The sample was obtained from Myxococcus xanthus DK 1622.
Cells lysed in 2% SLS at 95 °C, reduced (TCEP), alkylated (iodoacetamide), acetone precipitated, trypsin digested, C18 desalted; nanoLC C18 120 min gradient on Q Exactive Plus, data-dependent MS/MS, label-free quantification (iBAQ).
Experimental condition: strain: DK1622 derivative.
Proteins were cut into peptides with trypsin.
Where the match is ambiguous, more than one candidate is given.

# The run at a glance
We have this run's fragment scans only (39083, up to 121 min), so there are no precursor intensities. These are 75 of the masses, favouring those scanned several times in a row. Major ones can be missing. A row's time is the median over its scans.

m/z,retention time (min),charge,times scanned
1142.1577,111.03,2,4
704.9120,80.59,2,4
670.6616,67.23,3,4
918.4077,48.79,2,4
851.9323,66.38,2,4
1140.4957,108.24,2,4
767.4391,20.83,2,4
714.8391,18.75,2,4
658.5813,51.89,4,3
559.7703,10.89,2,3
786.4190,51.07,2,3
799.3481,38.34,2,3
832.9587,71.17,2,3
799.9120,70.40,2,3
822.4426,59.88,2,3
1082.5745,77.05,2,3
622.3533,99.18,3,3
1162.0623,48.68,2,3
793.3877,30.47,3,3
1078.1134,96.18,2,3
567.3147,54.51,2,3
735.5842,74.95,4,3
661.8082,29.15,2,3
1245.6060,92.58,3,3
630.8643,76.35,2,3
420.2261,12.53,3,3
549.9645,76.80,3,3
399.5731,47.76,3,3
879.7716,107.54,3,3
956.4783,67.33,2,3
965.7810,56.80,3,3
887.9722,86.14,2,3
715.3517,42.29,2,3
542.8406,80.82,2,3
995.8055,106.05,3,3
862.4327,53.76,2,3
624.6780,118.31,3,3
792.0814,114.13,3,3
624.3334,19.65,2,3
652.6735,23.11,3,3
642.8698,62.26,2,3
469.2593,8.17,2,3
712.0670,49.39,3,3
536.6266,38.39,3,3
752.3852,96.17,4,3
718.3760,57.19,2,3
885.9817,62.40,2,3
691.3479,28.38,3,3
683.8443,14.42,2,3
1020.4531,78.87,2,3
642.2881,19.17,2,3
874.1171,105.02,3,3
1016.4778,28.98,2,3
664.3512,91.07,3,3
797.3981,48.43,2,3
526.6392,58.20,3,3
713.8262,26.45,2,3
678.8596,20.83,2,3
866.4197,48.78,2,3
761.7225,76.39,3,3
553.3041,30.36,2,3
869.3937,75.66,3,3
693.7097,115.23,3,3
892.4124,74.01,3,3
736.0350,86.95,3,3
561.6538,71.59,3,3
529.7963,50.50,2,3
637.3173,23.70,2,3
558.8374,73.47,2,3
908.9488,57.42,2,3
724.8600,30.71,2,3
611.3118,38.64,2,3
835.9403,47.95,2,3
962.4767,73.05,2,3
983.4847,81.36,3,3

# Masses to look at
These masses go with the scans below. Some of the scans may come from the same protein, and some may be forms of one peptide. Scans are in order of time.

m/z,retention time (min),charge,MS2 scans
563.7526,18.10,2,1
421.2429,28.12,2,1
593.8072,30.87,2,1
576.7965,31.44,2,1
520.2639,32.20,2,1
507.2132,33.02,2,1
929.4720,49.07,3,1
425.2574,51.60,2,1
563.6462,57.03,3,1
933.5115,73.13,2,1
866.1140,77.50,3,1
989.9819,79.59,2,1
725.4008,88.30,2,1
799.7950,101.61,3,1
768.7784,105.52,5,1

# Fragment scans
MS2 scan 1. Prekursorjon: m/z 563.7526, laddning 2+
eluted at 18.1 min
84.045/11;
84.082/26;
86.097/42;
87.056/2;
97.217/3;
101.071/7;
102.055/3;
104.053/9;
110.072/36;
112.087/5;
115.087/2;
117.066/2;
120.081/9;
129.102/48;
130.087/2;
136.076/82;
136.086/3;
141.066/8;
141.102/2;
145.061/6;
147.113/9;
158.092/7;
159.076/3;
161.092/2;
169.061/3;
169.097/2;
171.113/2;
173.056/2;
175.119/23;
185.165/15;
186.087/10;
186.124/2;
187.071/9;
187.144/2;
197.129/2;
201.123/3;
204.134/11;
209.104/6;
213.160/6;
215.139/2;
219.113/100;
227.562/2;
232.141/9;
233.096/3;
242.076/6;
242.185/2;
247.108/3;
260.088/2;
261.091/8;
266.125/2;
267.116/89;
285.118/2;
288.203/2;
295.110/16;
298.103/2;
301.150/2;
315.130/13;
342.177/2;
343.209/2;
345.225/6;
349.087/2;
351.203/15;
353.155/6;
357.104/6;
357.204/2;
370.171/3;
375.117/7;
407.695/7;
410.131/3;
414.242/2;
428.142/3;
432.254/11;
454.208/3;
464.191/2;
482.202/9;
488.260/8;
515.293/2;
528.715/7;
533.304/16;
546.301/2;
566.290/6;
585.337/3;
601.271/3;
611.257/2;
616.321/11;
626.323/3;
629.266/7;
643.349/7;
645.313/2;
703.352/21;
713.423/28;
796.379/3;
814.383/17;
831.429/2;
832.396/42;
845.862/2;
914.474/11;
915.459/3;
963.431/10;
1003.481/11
Possible identities:
#1 YMESGAHFGK [confident]
Peak labels:
84.05 → imm. E-H2O
84.08 → imm. K-NH3
102.06 → imm. E
104.05 → imm. M
110.07 → imm. H
120.08 → imm. F
129.10 → y1-H2O
130.09 → y1-NH3
136.08 → imm. Y
147.11 → y1
186.12 → y2-H2O
204.13 → y2
266.13 → int(GAH)
267.12 → a2
295.11 → b2
351.20 → y3
353.16 → int(SGAH)
407.70 → y8-H2O^2+
488.26 → y4
616.32 → y6
703.35 → y7
814.38 → y8-H2O
832.40 → y8
963.43 → y9

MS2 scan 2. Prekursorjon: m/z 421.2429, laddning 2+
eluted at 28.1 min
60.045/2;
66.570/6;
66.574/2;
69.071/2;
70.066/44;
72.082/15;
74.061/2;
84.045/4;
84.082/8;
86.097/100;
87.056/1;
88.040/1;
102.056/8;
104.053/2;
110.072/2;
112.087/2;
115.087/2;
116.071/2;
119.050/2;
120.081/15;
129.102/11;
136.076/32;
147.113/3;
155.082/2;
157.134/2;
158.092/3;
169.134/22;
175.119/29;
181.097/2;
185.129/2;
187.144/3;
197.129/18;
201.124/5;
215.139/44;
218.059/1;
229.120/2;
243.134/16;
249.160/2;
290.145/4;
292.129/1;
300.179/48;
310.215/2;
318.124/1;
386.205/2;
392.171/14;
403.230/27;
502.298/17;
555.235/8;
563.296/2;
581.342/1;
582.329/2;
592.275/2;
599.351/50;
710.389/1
Possible identities:
#1 LEPVIDR [fairly confident]
Peak labels:
70.07 → imm. P
72.08 → imm. V
84.05 → imm. E-H2O
86.10 → imm. L/I
88.04 → imm. D
102.06 → imm. E
112.09 → imm. R-NH3
158.09 → y1-NH3
169.13 → int(PV-CO)
175.12 → y1
197.13 → int(PV)
201.12 → int(ID-CO)
215.14 → a2
229.12 → int(ID)
243.13 → b2
290.15 → y2
300.18 → y5^2+
310.22 → int(PVI)
386.21 → y3-NH3
403.23 → y3
502.30 → y4
581.34 → y5-H2O
582.33 → y5-NH3
599.35 → y5
710.39 → y6-H2O

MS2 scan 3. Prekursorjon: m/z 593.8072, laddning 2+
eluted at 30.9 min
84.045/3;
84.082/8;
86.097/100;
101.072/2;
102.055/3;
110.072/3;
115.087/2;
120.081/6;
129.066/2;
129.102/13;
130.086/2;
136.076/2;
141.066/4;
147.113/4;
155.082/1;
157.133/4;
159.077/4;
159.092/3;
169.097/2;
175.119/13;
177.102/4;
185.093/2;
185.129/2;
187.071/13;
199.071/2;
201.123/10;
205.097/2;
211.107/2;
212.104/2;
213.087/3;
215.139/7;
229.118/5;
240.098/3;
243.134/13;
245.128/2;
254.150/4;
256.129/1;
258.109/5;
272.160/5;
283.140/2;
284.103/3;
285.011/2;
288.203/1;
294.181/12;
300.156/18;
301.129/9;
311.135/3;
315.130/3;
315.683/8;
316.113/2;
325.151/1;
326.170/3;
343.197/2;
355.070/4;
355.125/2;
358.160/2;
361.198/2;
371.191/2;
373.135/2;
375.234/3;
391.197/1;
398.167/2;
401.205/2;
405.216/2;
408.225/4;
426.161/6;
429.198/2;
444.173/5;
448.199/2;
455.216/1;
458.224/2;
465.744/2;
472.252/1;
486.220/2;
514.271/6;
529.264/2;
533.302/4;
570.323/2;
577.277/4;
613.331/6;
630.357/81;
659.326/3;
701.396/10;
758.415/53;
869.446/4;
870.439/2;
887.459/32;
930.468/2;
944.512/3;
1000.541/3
Possible identities:
#1 ADIEGAPGTSLR [confident]
Peak labels:
84.05 → imm. E-H2O
86.10 → imm. L/I
101.07 → int(GA-CO)
102.06 → imm. E
129.07 → int(GA)
155.08 → int(PG)
159.08 → a2
169.10 → int(AP)
175.12 → y1
187.07 → b2
201.12 → int(SL)
215.14 → int(IE-CO)
229.12 → int(DI)
240.10 → int(EGA-H2O)
243.13 → int(IE)
256.13 → int(PGT)
258.11 → int(EGA)
272.16 → a3
283.14 → int(GAPG)
288.20 → y2
300.16 → b3
315.68 → y6^2+
358.16 → int(DIE)
371.19 → int(IEGA)
375.23 → y3
401.21 → a4
429.20 → b4
458.22 → a5
486.22 → b5
533.30 → y5
613.33 → y6-NH3
630.36 → y6
701.40 → y7
758.42 → y8
869.45 → y9-H2O
870.44 → y9-NH3
887.46 → y9
1000.54 → y10

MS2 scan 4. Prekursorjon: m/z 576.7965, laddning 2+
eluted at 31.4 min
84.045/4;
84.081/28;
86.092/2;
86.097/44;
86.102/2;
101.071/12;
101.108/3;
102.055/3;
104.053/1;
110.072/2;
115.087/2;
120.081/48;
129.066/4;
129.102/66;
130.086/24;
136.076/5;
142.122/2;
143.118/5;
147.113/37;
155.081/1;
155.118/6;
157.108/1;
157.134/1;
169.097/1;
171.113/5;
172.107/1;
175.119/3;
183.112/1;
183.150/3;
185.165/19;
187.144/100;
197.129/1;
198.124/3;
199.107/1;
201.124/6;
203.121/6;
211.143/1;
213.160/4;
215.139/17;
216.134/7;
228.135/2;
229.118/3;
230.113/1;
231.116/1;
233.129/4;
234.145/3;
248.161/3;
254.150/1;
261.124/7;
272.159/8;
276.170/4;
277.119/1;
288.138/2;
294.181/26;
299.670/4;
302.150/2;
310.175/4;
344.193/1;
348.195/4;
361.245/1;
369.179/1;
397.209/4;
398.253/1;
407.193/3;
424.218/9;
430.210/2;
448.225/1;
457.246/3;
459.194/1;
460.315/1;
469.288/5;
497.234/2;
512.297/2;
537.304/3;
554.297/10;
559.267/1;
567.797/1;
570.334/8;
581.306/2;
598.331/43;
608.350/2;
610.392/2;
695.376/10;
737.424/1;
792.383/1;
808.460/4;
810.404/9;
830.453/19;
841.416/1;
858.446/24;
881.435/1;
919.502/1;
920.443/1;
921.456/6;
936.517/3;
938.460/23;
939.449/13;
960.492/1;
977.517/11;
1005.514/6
Possible identities:
#1 TLGADGTINYK [confident]
Peak labels:
84.08 → imm. K-NH3
86.10 → imm. L/I
101.11 → imm. K
129.10 → y1-H2O
130.09 → y1-NH3
136.08 → imm. Y
147.11 → y1
187.14 → a2
197.13 → b2-H2O
215.14 → b2
254.15 → b3-H2O
272.16 → b3
310.18 → y2
348.20 → y6^2+
407.19 → y3-NH3
424.22 → y3
497.23 → b6-H2O
537.30 → y4
567.80 → parent-H2O^2+
695.38 → y6
792.38 → y7-H2O
810.40 → y7
881.44 → y8
920.44 → y9-H2O
938.46 → y9
Further peaks fit a co-eluting peptide: RIGAAEPYFK/2 at m/z 576.31, with y2 294.18, b4 398.25, y3 457.25, b5 469.29, y4 554.30, b6 598.33, b8 858.45, b9 1005.51

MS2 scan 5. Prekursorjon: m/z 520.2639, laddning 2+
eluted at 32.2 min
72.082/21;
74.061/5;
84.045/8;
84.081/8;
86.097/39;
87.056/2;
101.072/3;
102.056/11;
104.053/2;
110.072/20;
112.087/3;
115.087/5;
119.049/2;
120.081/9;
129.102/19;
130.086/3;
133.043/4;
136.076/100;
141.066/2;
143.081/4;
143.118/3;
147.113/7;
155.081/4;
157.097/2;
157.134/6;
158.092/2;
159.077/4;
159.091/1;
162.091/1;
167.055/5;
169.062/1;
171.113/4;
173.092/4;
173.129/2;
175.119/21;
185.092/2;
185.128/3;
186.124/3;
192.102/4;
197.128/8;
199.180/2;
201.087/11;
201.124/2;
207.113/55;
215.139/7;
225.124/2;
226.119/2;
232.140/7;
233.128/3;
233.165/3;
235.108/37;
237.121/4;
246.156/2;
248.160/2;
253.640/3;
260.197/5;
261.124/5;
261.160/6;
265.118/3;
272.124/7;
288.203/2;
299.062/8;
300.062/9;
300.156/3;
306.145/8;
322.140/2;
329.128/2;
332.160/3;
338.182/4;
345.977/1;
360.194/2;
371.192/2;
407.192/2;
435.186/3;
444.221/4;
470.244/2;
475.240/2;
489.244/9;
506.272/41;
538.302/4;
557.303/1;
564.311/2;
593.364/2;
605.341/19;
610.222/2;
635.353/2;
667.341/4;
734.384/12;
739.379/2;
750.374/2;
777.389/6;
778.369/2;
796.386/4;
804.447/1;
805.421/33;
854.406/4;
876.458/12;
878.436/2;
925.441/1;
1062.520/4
Possible identities:
#1 YAAEVPYAR [confident]
Peak labels:
72.08 → imm. V
84.05 → imm. E-H2O
102.06 → imm. E
112.09 → imm. R-NH3
115.09 → int(AA-CO)
136.08 → imm. Y
143.08 → int(AA)
158.09 → y1-NH3
173.09 → int(AE-CO)
175.12 → y1
197.13 → int(VP)
201.09 → int(AE)
207.11 → a2
233.13 → int(PY-CO)
235.11 → b2
246.16 → y2
253.64 → y4^2+
261.12 → int(PY)
272.12 → int(AAE)
300.16 → int(AEV)
306.15 → b3
332.16 → int(PYA)
360.19 → int(VPY)
371.19 → int(AAEV)
407.19 → a4
435.19 → b4
489.24 → y4-NH3
506.27 → y4
605.34 → y5
734.38 → y6
805.42 → y7
876.46 → y8
Further peaks fit a co-eluting peptide: TPDGKPSQDAELFR/3 at m/z 520.93, with y4 564.31, y5 635.35, y6 750.37, y7 878.44, y9 1062.52

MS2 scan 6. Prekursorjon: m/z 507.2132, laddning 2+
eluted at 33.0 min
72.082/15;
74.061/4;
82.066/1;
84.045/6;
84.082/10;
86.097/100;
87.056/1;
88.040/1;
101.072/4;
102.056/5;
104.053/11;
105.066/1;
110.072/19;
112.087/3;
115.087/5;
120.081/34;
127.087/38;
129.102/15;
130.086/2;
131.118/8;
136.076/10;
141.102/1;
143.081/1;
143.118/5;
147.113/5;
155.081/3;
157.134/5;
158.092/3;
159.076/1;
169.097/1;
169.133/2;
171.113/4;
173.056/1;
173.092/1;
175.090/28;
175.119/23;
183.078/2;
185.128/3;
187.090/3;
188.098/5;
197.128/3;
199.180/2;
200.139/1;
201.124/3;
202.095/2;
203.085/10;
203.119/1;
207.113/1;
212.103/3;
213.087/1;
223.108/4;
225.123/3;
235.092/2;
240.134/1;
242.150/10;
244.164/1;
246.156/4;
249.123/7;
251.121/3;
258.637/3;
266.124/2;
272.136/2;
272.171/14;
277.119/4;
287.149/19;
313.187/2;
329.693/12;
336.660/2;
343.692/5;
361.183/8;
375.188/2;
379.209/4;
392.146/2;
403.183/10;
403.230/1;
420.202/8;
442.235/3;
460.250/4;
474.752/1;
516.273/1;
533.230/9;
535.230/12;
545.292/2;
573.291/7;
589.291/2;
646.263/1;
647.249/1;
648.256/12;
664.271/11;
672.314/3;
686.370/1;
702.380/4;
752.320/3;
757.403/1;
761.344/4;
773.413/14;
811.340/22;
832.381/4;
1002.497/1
Possible identities:
#1 AMFEDMNR [confident]
Peak labels:
84.05 → imm. E-H2O
87.06 → imm. N
88.04 → imm. D
102.06 → imm. E
104.05 → imm. M
112.09 → imm. R-NH3
120.08 → imm. F
158.09 → y1-NH3
175.09 → a2
175.12 → y1
203.09 → b2
272.14 → y2-NH3
392.15 → int(FED)
420.20 → y3
535.23 → y4
646.26 → y5-H2O
647.25 → y5-NH3
664.27 → y5
811.34 → y6
Further peaks fit a co-eluting peptide: LQALEGVER/2 at m/z 507.78, with b2 242.15, b3 313.19, y3 403.23, y4 460.25, y5 589.29, y6 702.38, y7 773.41

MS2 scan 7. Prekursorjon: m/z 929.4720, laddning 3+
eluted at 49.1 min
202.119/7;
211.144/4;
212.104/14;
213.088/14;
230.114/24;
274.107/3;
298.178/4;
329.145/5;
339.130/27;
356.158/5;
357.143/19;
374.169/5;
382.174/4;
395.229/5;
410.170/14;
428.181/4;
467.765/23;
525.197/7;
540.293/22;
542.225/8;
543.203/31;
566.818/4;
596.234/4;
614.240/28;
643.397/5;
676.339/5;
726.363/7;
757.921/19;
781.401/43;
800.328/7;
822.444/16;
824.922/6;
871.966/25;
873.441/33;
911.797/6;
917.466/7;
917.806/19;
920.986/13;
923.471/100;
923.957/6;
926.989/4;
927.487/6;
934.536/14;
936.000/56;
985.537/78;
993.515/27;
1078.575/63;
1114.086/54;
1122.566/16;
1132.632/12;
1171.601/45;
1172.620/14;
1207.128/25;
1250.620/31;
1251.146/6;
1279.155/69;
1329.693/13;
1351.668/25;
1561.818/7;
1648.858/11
Possible identities:
#1 QTGSADAWVQVERPEPTPGHGQALVR [confident]
Peak labels:
202.12 → a2
212.10 → b2-H2O
213.09 → b2-NH3
230.11 → b2
274.11 → int(SAD)
356.16 → b4-H2O
357.14 → b4-NH3
374.17 → b4
428.18 → b5-NH3
467.77 → y9^2+
542.23 → b6-H2O
543.20 → b6-NH3
566.82 → y11^2+
614.24 → b7-NH3
643.40 → y6
757.92 → y14^2+
800.33 → b8-NH3
822.44 → y15^2+
871.97 → y16^2+
923.47 → parent-H2O^3+
926.99 → y17-H2O^2+
927.49 → y17-NH3^2+
934.54 → y9
936.00 → y17^2+
985.54 → y18^2+
1078.58 → y19^2+
1114.09 → y20^2+
1132.63 → y11
1171.60 → y21^2+
1207.13 → y22^2+
1250.62 → y23^2+
1279.16 → y24^2+
1329.69 → y25^2+
Further peaks fit a co-eluting peptide: IPSPITQEGPIADHVER/2 at m/z 929.99, with b2 211.14, b3 298.18, b4 395.23, y4 540.29, y9 993.52, y10 1122.57, y12 1351.67

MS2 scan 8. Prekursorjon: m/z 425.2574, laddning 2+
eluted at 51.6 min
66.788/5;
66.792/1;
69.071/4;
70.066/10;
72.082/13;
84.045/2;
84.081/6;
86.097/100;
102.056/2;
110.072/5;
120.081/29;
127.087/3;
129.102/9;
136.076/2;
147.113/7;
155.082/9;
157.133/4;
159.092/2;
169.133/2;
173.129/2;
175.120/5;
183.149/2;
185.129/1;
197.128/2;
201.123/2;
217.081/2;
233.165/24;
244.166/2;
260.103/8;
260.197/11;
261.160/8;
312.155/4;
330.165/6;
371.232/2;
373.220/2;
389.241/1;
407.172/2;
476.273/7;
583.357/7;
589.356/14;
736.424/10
Possible identities:
#1 IFISELK [confident]
Peak labels:
84.05 → imm. E-H2O
84.08 → imm. K-NH3
86.10 → imm. L/I
102.06 → imm. E
120.08 → imm. F
129.10 → y1-H2O
147.11 → y1
173.13 → int(IS-CO)
201.12 → int(IS)
217.08 → int(SE)
233.17 → a2
260.20 → y2
261.16 → b2
312.16 → int(ISE-H2O)
330.17 → int(ISE)
371.23 → y3-H2O
389.24 → y3
476.27 → y4
589.36 → y5
736.42 → y6

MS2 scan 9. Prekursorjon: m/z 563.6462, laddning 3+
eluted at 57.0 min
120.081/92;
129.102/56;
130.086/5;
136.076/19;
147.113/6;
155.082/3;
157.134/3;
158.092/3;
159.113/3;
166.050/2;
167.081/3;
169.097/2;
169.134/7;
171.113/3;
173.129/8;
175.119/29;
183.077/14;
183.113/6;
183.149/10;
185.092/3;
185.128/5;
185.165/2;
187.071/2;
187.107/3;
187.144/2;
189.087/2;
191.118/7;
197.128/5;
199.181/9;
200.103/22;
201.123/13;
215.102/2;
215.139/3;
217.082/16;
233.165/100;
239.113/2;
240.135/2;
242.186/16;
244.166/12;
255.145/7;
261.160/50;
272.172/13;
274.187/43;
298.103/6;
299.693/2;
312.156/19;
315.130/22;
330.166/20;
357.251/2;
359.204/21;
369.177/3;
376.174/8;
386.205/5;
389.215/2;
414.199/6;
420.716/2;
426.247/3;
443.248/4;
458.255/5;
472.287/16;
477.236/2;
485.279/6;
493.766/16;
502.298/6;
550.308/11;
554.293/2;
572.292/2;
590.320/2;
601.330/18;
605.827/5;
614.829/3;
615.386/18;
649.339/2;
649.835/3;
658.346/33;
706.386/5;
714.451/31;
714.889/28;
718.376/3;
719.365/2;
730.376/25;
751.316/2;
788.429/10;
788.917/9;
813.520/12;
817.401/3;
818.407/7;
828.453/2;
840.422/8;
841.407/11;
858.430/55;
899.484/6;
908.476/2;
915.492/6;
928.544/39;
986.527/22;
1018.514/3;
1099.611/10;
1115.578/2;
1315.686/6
Relative to scan 8, this peptide measures about 839.42 Da heavier. The peaks in common include scan 8's b2. Shifted by that mass: that scan's y1 to 986.53 (y8 here), y2 to 1099.61 (y9 here), y4 to 1315.69 (y11 here).
Possible identities:
#1 IFISELKQEELSPR [confident]
Peak labels:
120.08 → imm. F
158.09 → y1-NH3
167.08 → int(SP-H2O)
173.13 → int(IS-CO)
175.12 → y1
183.11 → int(IS-H2O)
185.09 → int(SP)
189.09 → int(SE-CO)
201.12 → int(IS)
217.08 → int(SE)
233.17 → a2
242.19 → int(LK)
255.15 → y2-NH3
261.16 → b2
272.17 → y2
312.16 → int(ISE-H2O)
330.17 → int(ISE)
359.20 → y3
386.21 → int(KQE)
420.72 → y7-H2O^2+
443.25 → int(ISEL)
472.29 → y4
477.24 → int(FISE)
493.77 → y8^2+
550.31 → y9^2+
590.32 → b5
601.33 → y5
605.83 → y10-H2O^2+
614.83 → y10^2+
649.34 → y11-H2O^2+
649.84 → y11-NH3^2+
658.35 → y11^2+
714.89 → y12^2+
730.38 → y6
788.43 → y13^2+
840.42 → y7-H2O
841.41 → y7-NH3
858.43 → y7
986.53 → y8
1099.61 → y9
1315.69 → y11
Further peaks fit a co-eluting peptide: AQDVVILDVR/2 at m/z 564.33, with b2 200.10, y2 274.19, b3 315.13, y3 389.22, b4 414.20, y4 502.30, y5 615.39, y6 714.45, y7 813.52, y8 928.54

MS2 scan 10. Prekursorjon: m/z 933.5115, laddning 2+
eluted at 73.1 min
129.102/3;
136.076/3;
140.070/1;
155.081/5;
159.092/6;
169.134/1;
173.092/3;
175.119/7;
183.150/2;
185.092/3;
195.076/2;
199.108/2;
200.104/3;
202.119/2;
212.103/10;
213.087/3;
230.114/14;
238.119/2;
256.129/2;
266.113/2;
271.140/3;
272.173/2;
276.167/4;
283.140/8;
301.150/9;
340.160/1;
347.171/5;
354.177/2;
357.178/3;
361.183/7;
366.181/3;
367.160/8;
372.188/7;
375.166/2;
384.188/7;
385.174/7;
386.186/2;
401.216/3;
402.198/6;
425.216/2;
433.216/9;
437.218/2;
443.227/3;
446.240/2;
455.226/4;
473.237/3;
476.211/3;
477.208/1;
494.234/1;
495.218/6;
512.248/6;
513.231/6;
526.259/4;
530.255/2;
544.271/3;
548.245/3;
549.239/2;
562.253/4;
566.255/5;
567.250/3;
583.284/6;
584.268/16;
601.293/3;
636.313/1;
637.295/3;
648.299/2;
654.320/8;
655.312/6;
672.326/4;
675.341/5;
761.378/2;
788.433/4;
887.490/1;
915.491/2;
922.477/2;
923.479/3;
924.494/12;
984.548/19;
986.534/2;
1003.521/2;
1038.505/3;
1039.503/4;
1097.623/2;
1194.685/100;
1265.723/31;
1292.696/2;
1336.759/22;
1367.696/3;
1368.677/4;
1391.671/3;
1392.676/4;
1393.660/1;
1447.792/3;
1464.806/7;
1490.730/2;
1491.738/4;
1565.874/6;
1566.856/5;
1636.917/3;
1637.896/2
Possible identities:
#1 QTATQAAPLPVLLEGGGSR [confident]
Peak labels:
155.08 → int(TA-H2O)
173.09 → int(TA)
175.12 → y1
200.10 → int(QA)
202.12 → a2
212.10 → b2-H2O
213.09 → b2-NH3
230.11 → b2
271.14 → int(QAA)
283.14 → b3-H2O
301.15 → b3
357.18 → int(LEGG)
372.19 → int(ATQA)
384.19 → b4-H2O
385.17 → b4-NH3
402.20 → b4
433.22 → y5
512.25 → b5-H2O
513.23 → b5-NH3
530.26 → b5
562.25 → y6
583.28 → b6-H2O
584.27 → b6-NH3
601.29 → b6
654.32 → b7-H2O
655.31 → b7-NH3
672.33 → b7
675.34 → y7
788.43 → y8
887.49 → y9
924.49 → parent-H2O^2+
984.55 → y10
1097.62 → y11
1194.69 → y12
1265.72 → y13
1336.76 → y14
1447.79 → y15-NH3
1464.81 → y15
1565.87 → y16
1636.92 → y17

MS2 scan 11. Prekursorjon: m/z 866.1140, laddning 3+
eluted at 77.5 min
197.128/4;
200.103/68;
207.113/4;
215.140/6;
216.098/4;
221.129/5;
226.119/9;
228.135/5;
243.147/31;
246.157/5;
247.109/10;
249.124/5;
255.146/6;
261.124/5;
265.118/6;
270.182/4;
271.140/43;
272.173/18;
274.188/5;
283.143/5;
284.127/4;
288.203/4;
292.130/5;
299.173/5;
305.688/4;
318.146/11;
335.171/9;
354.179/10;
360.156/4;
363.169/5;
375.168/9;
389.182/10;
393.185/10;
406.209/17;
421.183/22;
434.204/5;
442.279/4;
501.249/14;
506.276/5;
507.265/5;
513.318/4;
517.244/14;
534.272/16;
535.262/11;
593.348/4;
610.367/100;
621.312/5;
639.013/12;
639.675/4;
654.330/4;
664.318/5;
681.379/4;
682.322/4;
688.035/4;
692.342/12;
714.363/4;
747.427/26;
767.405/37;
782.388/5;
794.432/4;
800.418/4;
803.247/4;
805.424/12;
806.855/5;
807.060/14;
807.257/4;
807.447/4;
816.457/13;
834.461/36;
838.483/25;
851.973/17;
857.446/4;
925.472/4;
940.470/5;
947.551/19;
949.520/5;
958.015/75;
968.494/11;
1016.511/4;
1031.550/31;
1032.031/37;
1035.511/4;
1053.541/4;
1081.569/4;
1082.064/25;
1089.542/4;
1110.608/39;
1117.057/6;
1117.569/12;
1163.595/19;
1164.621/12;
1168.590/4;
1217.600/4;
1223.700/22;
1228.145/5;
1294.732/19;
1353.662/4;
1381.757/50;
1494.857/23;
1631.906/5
Possible identities:
#1 AAGAYTFPDAHLSAIYLSHPAGLPR [confident]
Peak labels:
200.10 → b3
221.13 → int(TF-CO)
226.12 → int(PAG)
243.15 → a4
247.11 → int(YT-H2O)
249.12 → int(TF)
255.15 → y2-NH3
265.12 → int(YT)
271.14 → b4
272.17 → y2
284.13 → int(PDA)
292.13 → int(GAY)
305.69 → y6^2+
360.16 → int(FPD)
363.17 → int(AGAY)
406.21 → a5
421.18 → int(PDAH)
434.20 → b5
442.28 → y4
501.25 → int(YLSH)
513.32 → y5
517.24 → b6-H2O
534.27 → int(PDAHL)
593.35 → y6-NH3
610.37 → y6
654.33 → a7
664.32 → b7-H2O
682.32 → b7
747.43 → y7
807.45 → y15-H2O^2+
816.46 → y15^2+
834.46 → y8
851.97 → y16^2+
925.47 → b18^2+
947.55 → y9
958.02 → y18^2+
1031.55 → y19^2+
1082.06 → y20^2+
1110.61 → y10
1163.60 → y21^2+
1223.70 → y11
1294.73 → y12
1381.76 → y13
1494.86 → y14
1631.91 → y15

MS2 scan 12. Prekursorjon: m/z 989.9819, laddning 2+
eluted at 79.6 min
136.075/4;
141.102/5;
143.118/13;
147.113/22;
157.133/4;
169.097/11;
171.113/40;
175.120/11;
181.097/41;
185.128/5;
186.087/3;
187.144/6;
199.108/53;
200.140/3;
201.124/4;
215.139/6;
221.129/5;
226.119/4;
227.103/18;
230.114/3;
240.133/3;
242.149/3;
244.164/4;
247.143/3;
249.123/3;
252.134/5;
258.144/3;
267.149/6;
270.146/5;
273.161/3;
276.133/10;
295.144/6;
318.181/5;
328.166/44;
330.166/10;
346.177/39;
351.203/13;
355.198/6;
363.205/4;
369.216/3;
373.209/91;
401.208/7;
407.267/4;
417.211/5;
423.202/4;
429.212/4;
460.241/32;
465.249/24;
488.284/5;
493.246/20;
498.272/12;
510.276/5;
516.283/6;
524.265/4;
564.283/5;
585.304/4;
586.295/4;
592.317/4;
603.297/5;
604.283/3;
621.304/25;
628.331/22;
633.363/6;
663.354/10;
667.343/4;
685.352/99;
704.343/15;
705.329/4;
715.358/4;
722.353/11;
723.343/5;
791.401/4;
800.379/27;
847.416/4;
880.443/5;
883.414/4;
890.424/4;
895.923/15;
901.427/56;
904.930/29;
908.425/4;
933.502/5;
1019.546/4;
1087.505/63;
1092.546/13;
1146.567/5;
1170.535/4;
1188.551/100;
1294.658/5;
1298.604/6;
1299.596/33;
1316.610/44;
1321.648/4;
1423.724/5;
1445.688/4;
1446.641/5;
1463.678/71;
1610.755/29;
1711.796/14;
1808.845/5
Possible identities:
#1 VAPTFFQTWTDGPASPEK [confident]
Peak labels:
141.10 → int(AP-CO)
143.12 → a2
147.11 → y1
169.10 → int(AP)
171.11 → b2
181.10 → int(PT-H2O)
199.11 → int(PT)
221.13 → int(TF-CO)
226.12 → int(GPA)
227.10 → int(PE)
230.11 → int(QT)
249.12 → int(TF)
252.13 → int(APT-H2O)
258.14 → y2-H2O
267.15 → int(FF-CO)
270.15 → int(APT)
276.13 → int(FQ)
295.14 → int(FF)
328.17 → int(PTF-H2O)
346.18 → int(PTF)
351.20 → b4-H2O
355.20 → y3-H2O
369.22 → b4
373.21 → y3
417.21 → int(APTF)
423.20 → int(FFQ)
460.24 → y4
488.28 → a5
493.25 → int(PTFF)
498.27 → b5-H2O
516.28 → b5
621.30 → int(PTFFQ)
628.33 → y6
663.35 → b6
667.34 → y7-H2O
685.35 → y7
722.35 → int(PTFFQT)
723.34 → y13-H2O^2+
800.38 → y8
883.41 → y9-H2O
895.92 → y16-H2O^2+
901.43 → y9
904.93 → y16^2+
1087.51 → y10
1170.54 → y11-H2O
1188.55 → y11
1298.60 → y12-H2O
1299.60 → y12-NH3
1316.61 → y12
1463.68 → y13
1610.76 → y14
1711.80 → y15
1808.85 → y16

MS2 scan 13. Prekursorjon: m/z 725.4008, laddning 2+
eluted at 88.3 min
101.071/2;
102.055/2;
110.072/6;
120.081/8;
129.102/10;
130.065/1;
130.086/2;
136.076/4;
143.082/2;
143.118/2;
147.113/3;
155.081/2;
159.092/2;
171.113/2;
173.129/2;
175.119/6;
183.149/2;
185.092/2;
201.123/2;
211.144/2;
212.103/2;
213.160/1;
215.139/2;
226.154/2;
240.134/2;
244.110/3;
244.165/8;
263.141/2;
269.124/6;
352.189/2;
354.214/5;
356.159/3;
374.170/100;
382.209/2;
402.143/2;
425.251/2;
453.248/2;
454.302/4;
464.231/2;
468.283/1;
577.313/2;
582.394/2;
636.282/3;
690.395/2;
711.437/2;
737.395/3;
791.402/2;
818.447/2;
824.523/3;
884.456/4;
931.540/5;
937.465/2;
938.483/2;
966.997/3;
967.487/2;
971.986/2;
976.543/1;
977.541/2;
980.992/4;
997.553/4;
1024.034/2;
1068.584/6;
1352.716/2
Possible identities:
#1 PGGGIALFSQSFIR [fairly confident]
Peak labels:
101.07 → imm. Q
120.08 → imm. F
155.08 → b2
175.12 → y1
212.10 → b3
269.12 → b4
354.21 → a5
382.21 → b5
425.25 → a6
453.25 → b6
737.40 → y6
884.46 → y7
997.55 → y8
1068.58 → y9

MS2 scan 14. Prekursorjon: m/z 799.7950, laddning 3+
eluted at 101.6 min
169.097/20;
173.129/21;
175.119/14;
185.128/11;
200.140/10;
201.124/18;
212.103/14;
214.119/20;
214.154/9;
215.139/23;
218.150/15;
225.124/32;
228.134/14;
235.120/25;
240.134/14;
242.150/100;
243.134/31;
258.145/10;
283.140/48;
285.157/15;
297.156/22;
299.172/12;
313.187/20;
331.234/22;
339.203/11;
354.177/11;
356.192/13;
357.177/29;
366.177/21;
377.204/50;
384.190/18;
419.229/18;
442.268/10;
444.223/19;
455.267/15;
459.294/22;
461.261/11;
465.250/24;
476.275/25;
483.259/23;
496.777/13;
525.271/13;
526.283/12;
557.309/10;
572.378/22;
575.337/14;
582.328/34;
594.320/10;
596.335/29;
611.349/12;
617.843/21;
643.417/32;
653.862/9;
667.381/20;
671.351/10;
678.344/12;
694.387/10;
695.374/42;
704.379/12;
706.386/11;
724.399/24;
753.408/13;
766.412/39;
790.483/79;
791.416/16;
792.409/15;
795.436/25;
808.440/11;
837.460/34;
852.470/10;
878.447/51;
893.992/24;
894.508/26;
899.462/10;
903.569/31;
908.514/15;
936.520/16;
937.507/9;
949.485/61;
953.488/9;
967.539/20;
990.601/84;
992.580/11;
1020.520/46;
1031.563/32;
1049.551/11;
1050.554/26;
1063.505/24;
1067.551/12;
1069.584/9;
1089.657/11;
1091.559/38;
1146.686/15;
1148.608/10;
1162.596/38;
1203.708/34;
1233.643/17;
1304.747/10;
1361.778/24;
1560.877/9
Possible identities:
#1 LQPGQTVLAQGTGGVSIFALQLAK [fairly confident]
Peak labels:
200.14 → y2-H2O
201.12 → y2-NH3
214.12 → int(GGV)
214.15 → a2
218.15 → y2
225.12 → b2-NH3
242.15 → b2
283.14 → int(QPG)
313.19 → int(LAQ)
331.23 → y3
339.20 → b3
384.19 → int(PGQT)
419.23 → int(SIFA)
442.27 → y4-NH3
459.29 → y4
483.26 → int(PGQTV)
572.38 → y5
643.42 → y6
706.39 → b7-H2O
724.40 → b7
790.48 → y7
903.57 → y8
908.51 → b9
990.60 → y9
1089.66 → y10
1146.69 → y11
1203.71 → y12
1304.75 → y13
1361.78 → y14
1560.88 → y16
Further peaks fit a co-eluting peptide: LENPAAVAAVNLAAAAASSEVVTEK/3 at m/z 799.43, with b2 243.13, b3 357.18, y3 377.20, y4 476.28, b5 525.27, y5 575.34, b7 695.37, y6 704.38, b8 766.41, y7 791.42, y8 878.45, b10 936.52, y9 949.49, y10 1020.52, b11 1050.55, y11 1091.56, y12 1162.60

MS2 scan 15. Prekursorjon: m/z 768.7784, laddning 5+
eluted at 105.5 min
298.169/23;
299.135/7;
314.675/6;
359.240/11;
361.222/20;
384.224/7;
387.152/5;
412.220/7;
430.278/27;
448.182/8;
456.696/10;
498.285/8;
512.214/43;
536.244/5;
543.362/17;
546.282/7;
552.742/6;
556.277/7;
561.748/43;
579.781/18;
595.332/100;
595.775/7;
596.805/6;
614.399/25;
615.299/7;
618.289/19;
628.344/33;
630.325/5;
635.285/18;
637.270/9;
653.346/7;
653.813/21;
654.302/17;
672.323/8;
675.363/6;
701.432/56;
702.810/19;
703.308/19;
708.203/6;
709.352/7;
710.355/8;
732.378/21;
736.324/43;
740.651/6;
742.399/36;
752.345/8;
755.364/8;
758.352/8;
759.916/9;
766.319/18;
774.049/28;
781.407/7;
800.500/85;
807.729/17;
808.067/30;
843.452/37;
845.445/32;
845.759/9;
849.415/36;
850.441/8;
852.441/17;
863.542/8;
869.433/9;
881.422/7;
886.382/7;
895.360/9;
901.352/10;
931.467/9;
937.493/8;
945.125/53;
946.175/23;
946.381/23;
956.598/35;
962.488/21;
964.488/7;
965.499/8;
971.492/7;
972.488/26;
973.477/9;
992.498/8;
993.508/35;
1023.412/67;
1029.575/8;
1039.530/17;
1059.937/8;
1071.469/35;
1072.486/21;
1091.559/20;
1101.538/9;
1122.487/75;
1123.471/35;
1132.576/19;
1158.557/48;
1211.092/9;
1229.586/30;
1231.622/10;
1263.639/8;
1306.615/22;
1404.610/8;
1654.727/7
Possible identities:
#1 THPDWEEQVLALTGGQGVDHVLEVAGEETFPHSVR [confident]
Peak labels:
298.17 → y5^2+
361.22 → y3
387.15 → int(EEQ)
448.18 → b7^2+
498.29 → y4
512.21 → b8^2+
552.74 → b9-H2O^2+
561.75 → b9^2+
579.78 → y10^2+
595.33 → y5
615.30 → y11^2+
618.29 → b10^2+
637.27 → b5
653.81 → b11^2+
710.36 → b12^2+
742.40 → y6
752.35 → b13-NH3^2+
766.32 → b6
774.05 → y22^3+
807.73 → y23^3+
808.07 → y23^3+ isotope
843.45 → y7
895.36 → b7
972.49 → y8
1023.41 → b8
1039.53 → y19^2+
1101.54 → y9
1122.49 → b9
1158.56 → y10
1211.09 → y23^2+
1229.59 → y11
1306.62 → b11

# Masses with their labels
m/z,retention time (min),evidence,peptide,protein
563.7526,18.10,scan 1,YMESGAHFGK,"Oxidoreductase, zinc-binding dehydrogenase family (Q1DA20)"
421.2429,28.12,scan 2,LEPVIDR,"Oxidoreductase, zinc-binding dehydrogenase family (Q1DA20)"
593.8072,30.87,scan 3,ADIEGAPGTSLR,2-oxoadipate dioxygenase/decarboxylase (Q1DFG8)
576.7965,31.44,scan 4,TLGADGTINYK,"Oxidoreductase, zinc-binding dehydrogenase family (Q1DA20)"
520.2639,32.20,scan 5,YAAEVPYAR,2-oxoadipate dioxygenase/decarboxylase (Q1DFG8)
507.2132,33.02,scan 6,AMFEDMNR,"Oxidoreductase, zinc-binding dehydrogenase family (Q1DA20)"
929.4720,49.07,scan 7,QTGSADAWVQVERPEPTPGHGQALVR,"Oxidoreductase, zinc-binding dehydrogenase family (Q1DA20)"
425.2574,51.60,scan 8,IFISELK,2-oxoadipate dioxygenase/decarboxylase (Q1DFG8)
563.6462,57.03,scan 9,IFISELKQEELSPR,2-oxoadipate dioxygenase/decarboxylase (Q1DFG8)
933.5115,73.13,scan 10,QTATQAAPLPVLLEGGGSR,2-oxoadipate dioxygenase/decarboxylase (Q1DFG8)
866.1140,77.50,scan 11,AAGAYTFPDAHLSAIYLSHPAGLPR,2-oxoadipate dioxygenase/decarboxylase (Q1DFG8)
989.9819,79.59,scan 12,VAPTFFQTWTDGPASPEK,"Oxidoreductase, zinc-binding dehydrogenase family (Q1DA20)"
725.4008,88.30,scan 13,PGGGIALFSQSFIR,2-oxoadipate dioxygenase/decarboxylase (Q1DFG8)
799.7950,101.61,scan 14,LQPGQTVLAQGTGGVSIFALQLAK,"Oxidoreductase, zinc-binding dehydrogenase family (Q1DA20)"
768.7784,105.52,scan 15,THPDWEEQVLALTGGQGVDHVLEVAGEETFPHSVR,"Oxidoreductase, zinc-binding dehydrogenase family (Q1DA20)"

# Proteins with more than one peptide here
- Scans 1, 2, 4, 6, 7, 12, 14 and 15: 8 peptides of Oxidoreductase, zinc-binding dehydrogenase family (MXAN_2282, Q1DA20). These scans cover residues 8-33, 85-102, 158-181, 202-247, 289-296, 303-309 and 322-331 of its 336 residues.
- Scans 3, 5, 8, 9, 10, 11 and 13: 7 peptides of 2-oxoadipate dioxygenase/decarboxylase (MXAN_0331, Q1DFG8). These scans cover residues 17-25, 48-61, 66-104 and 186-216 of its 251 residues.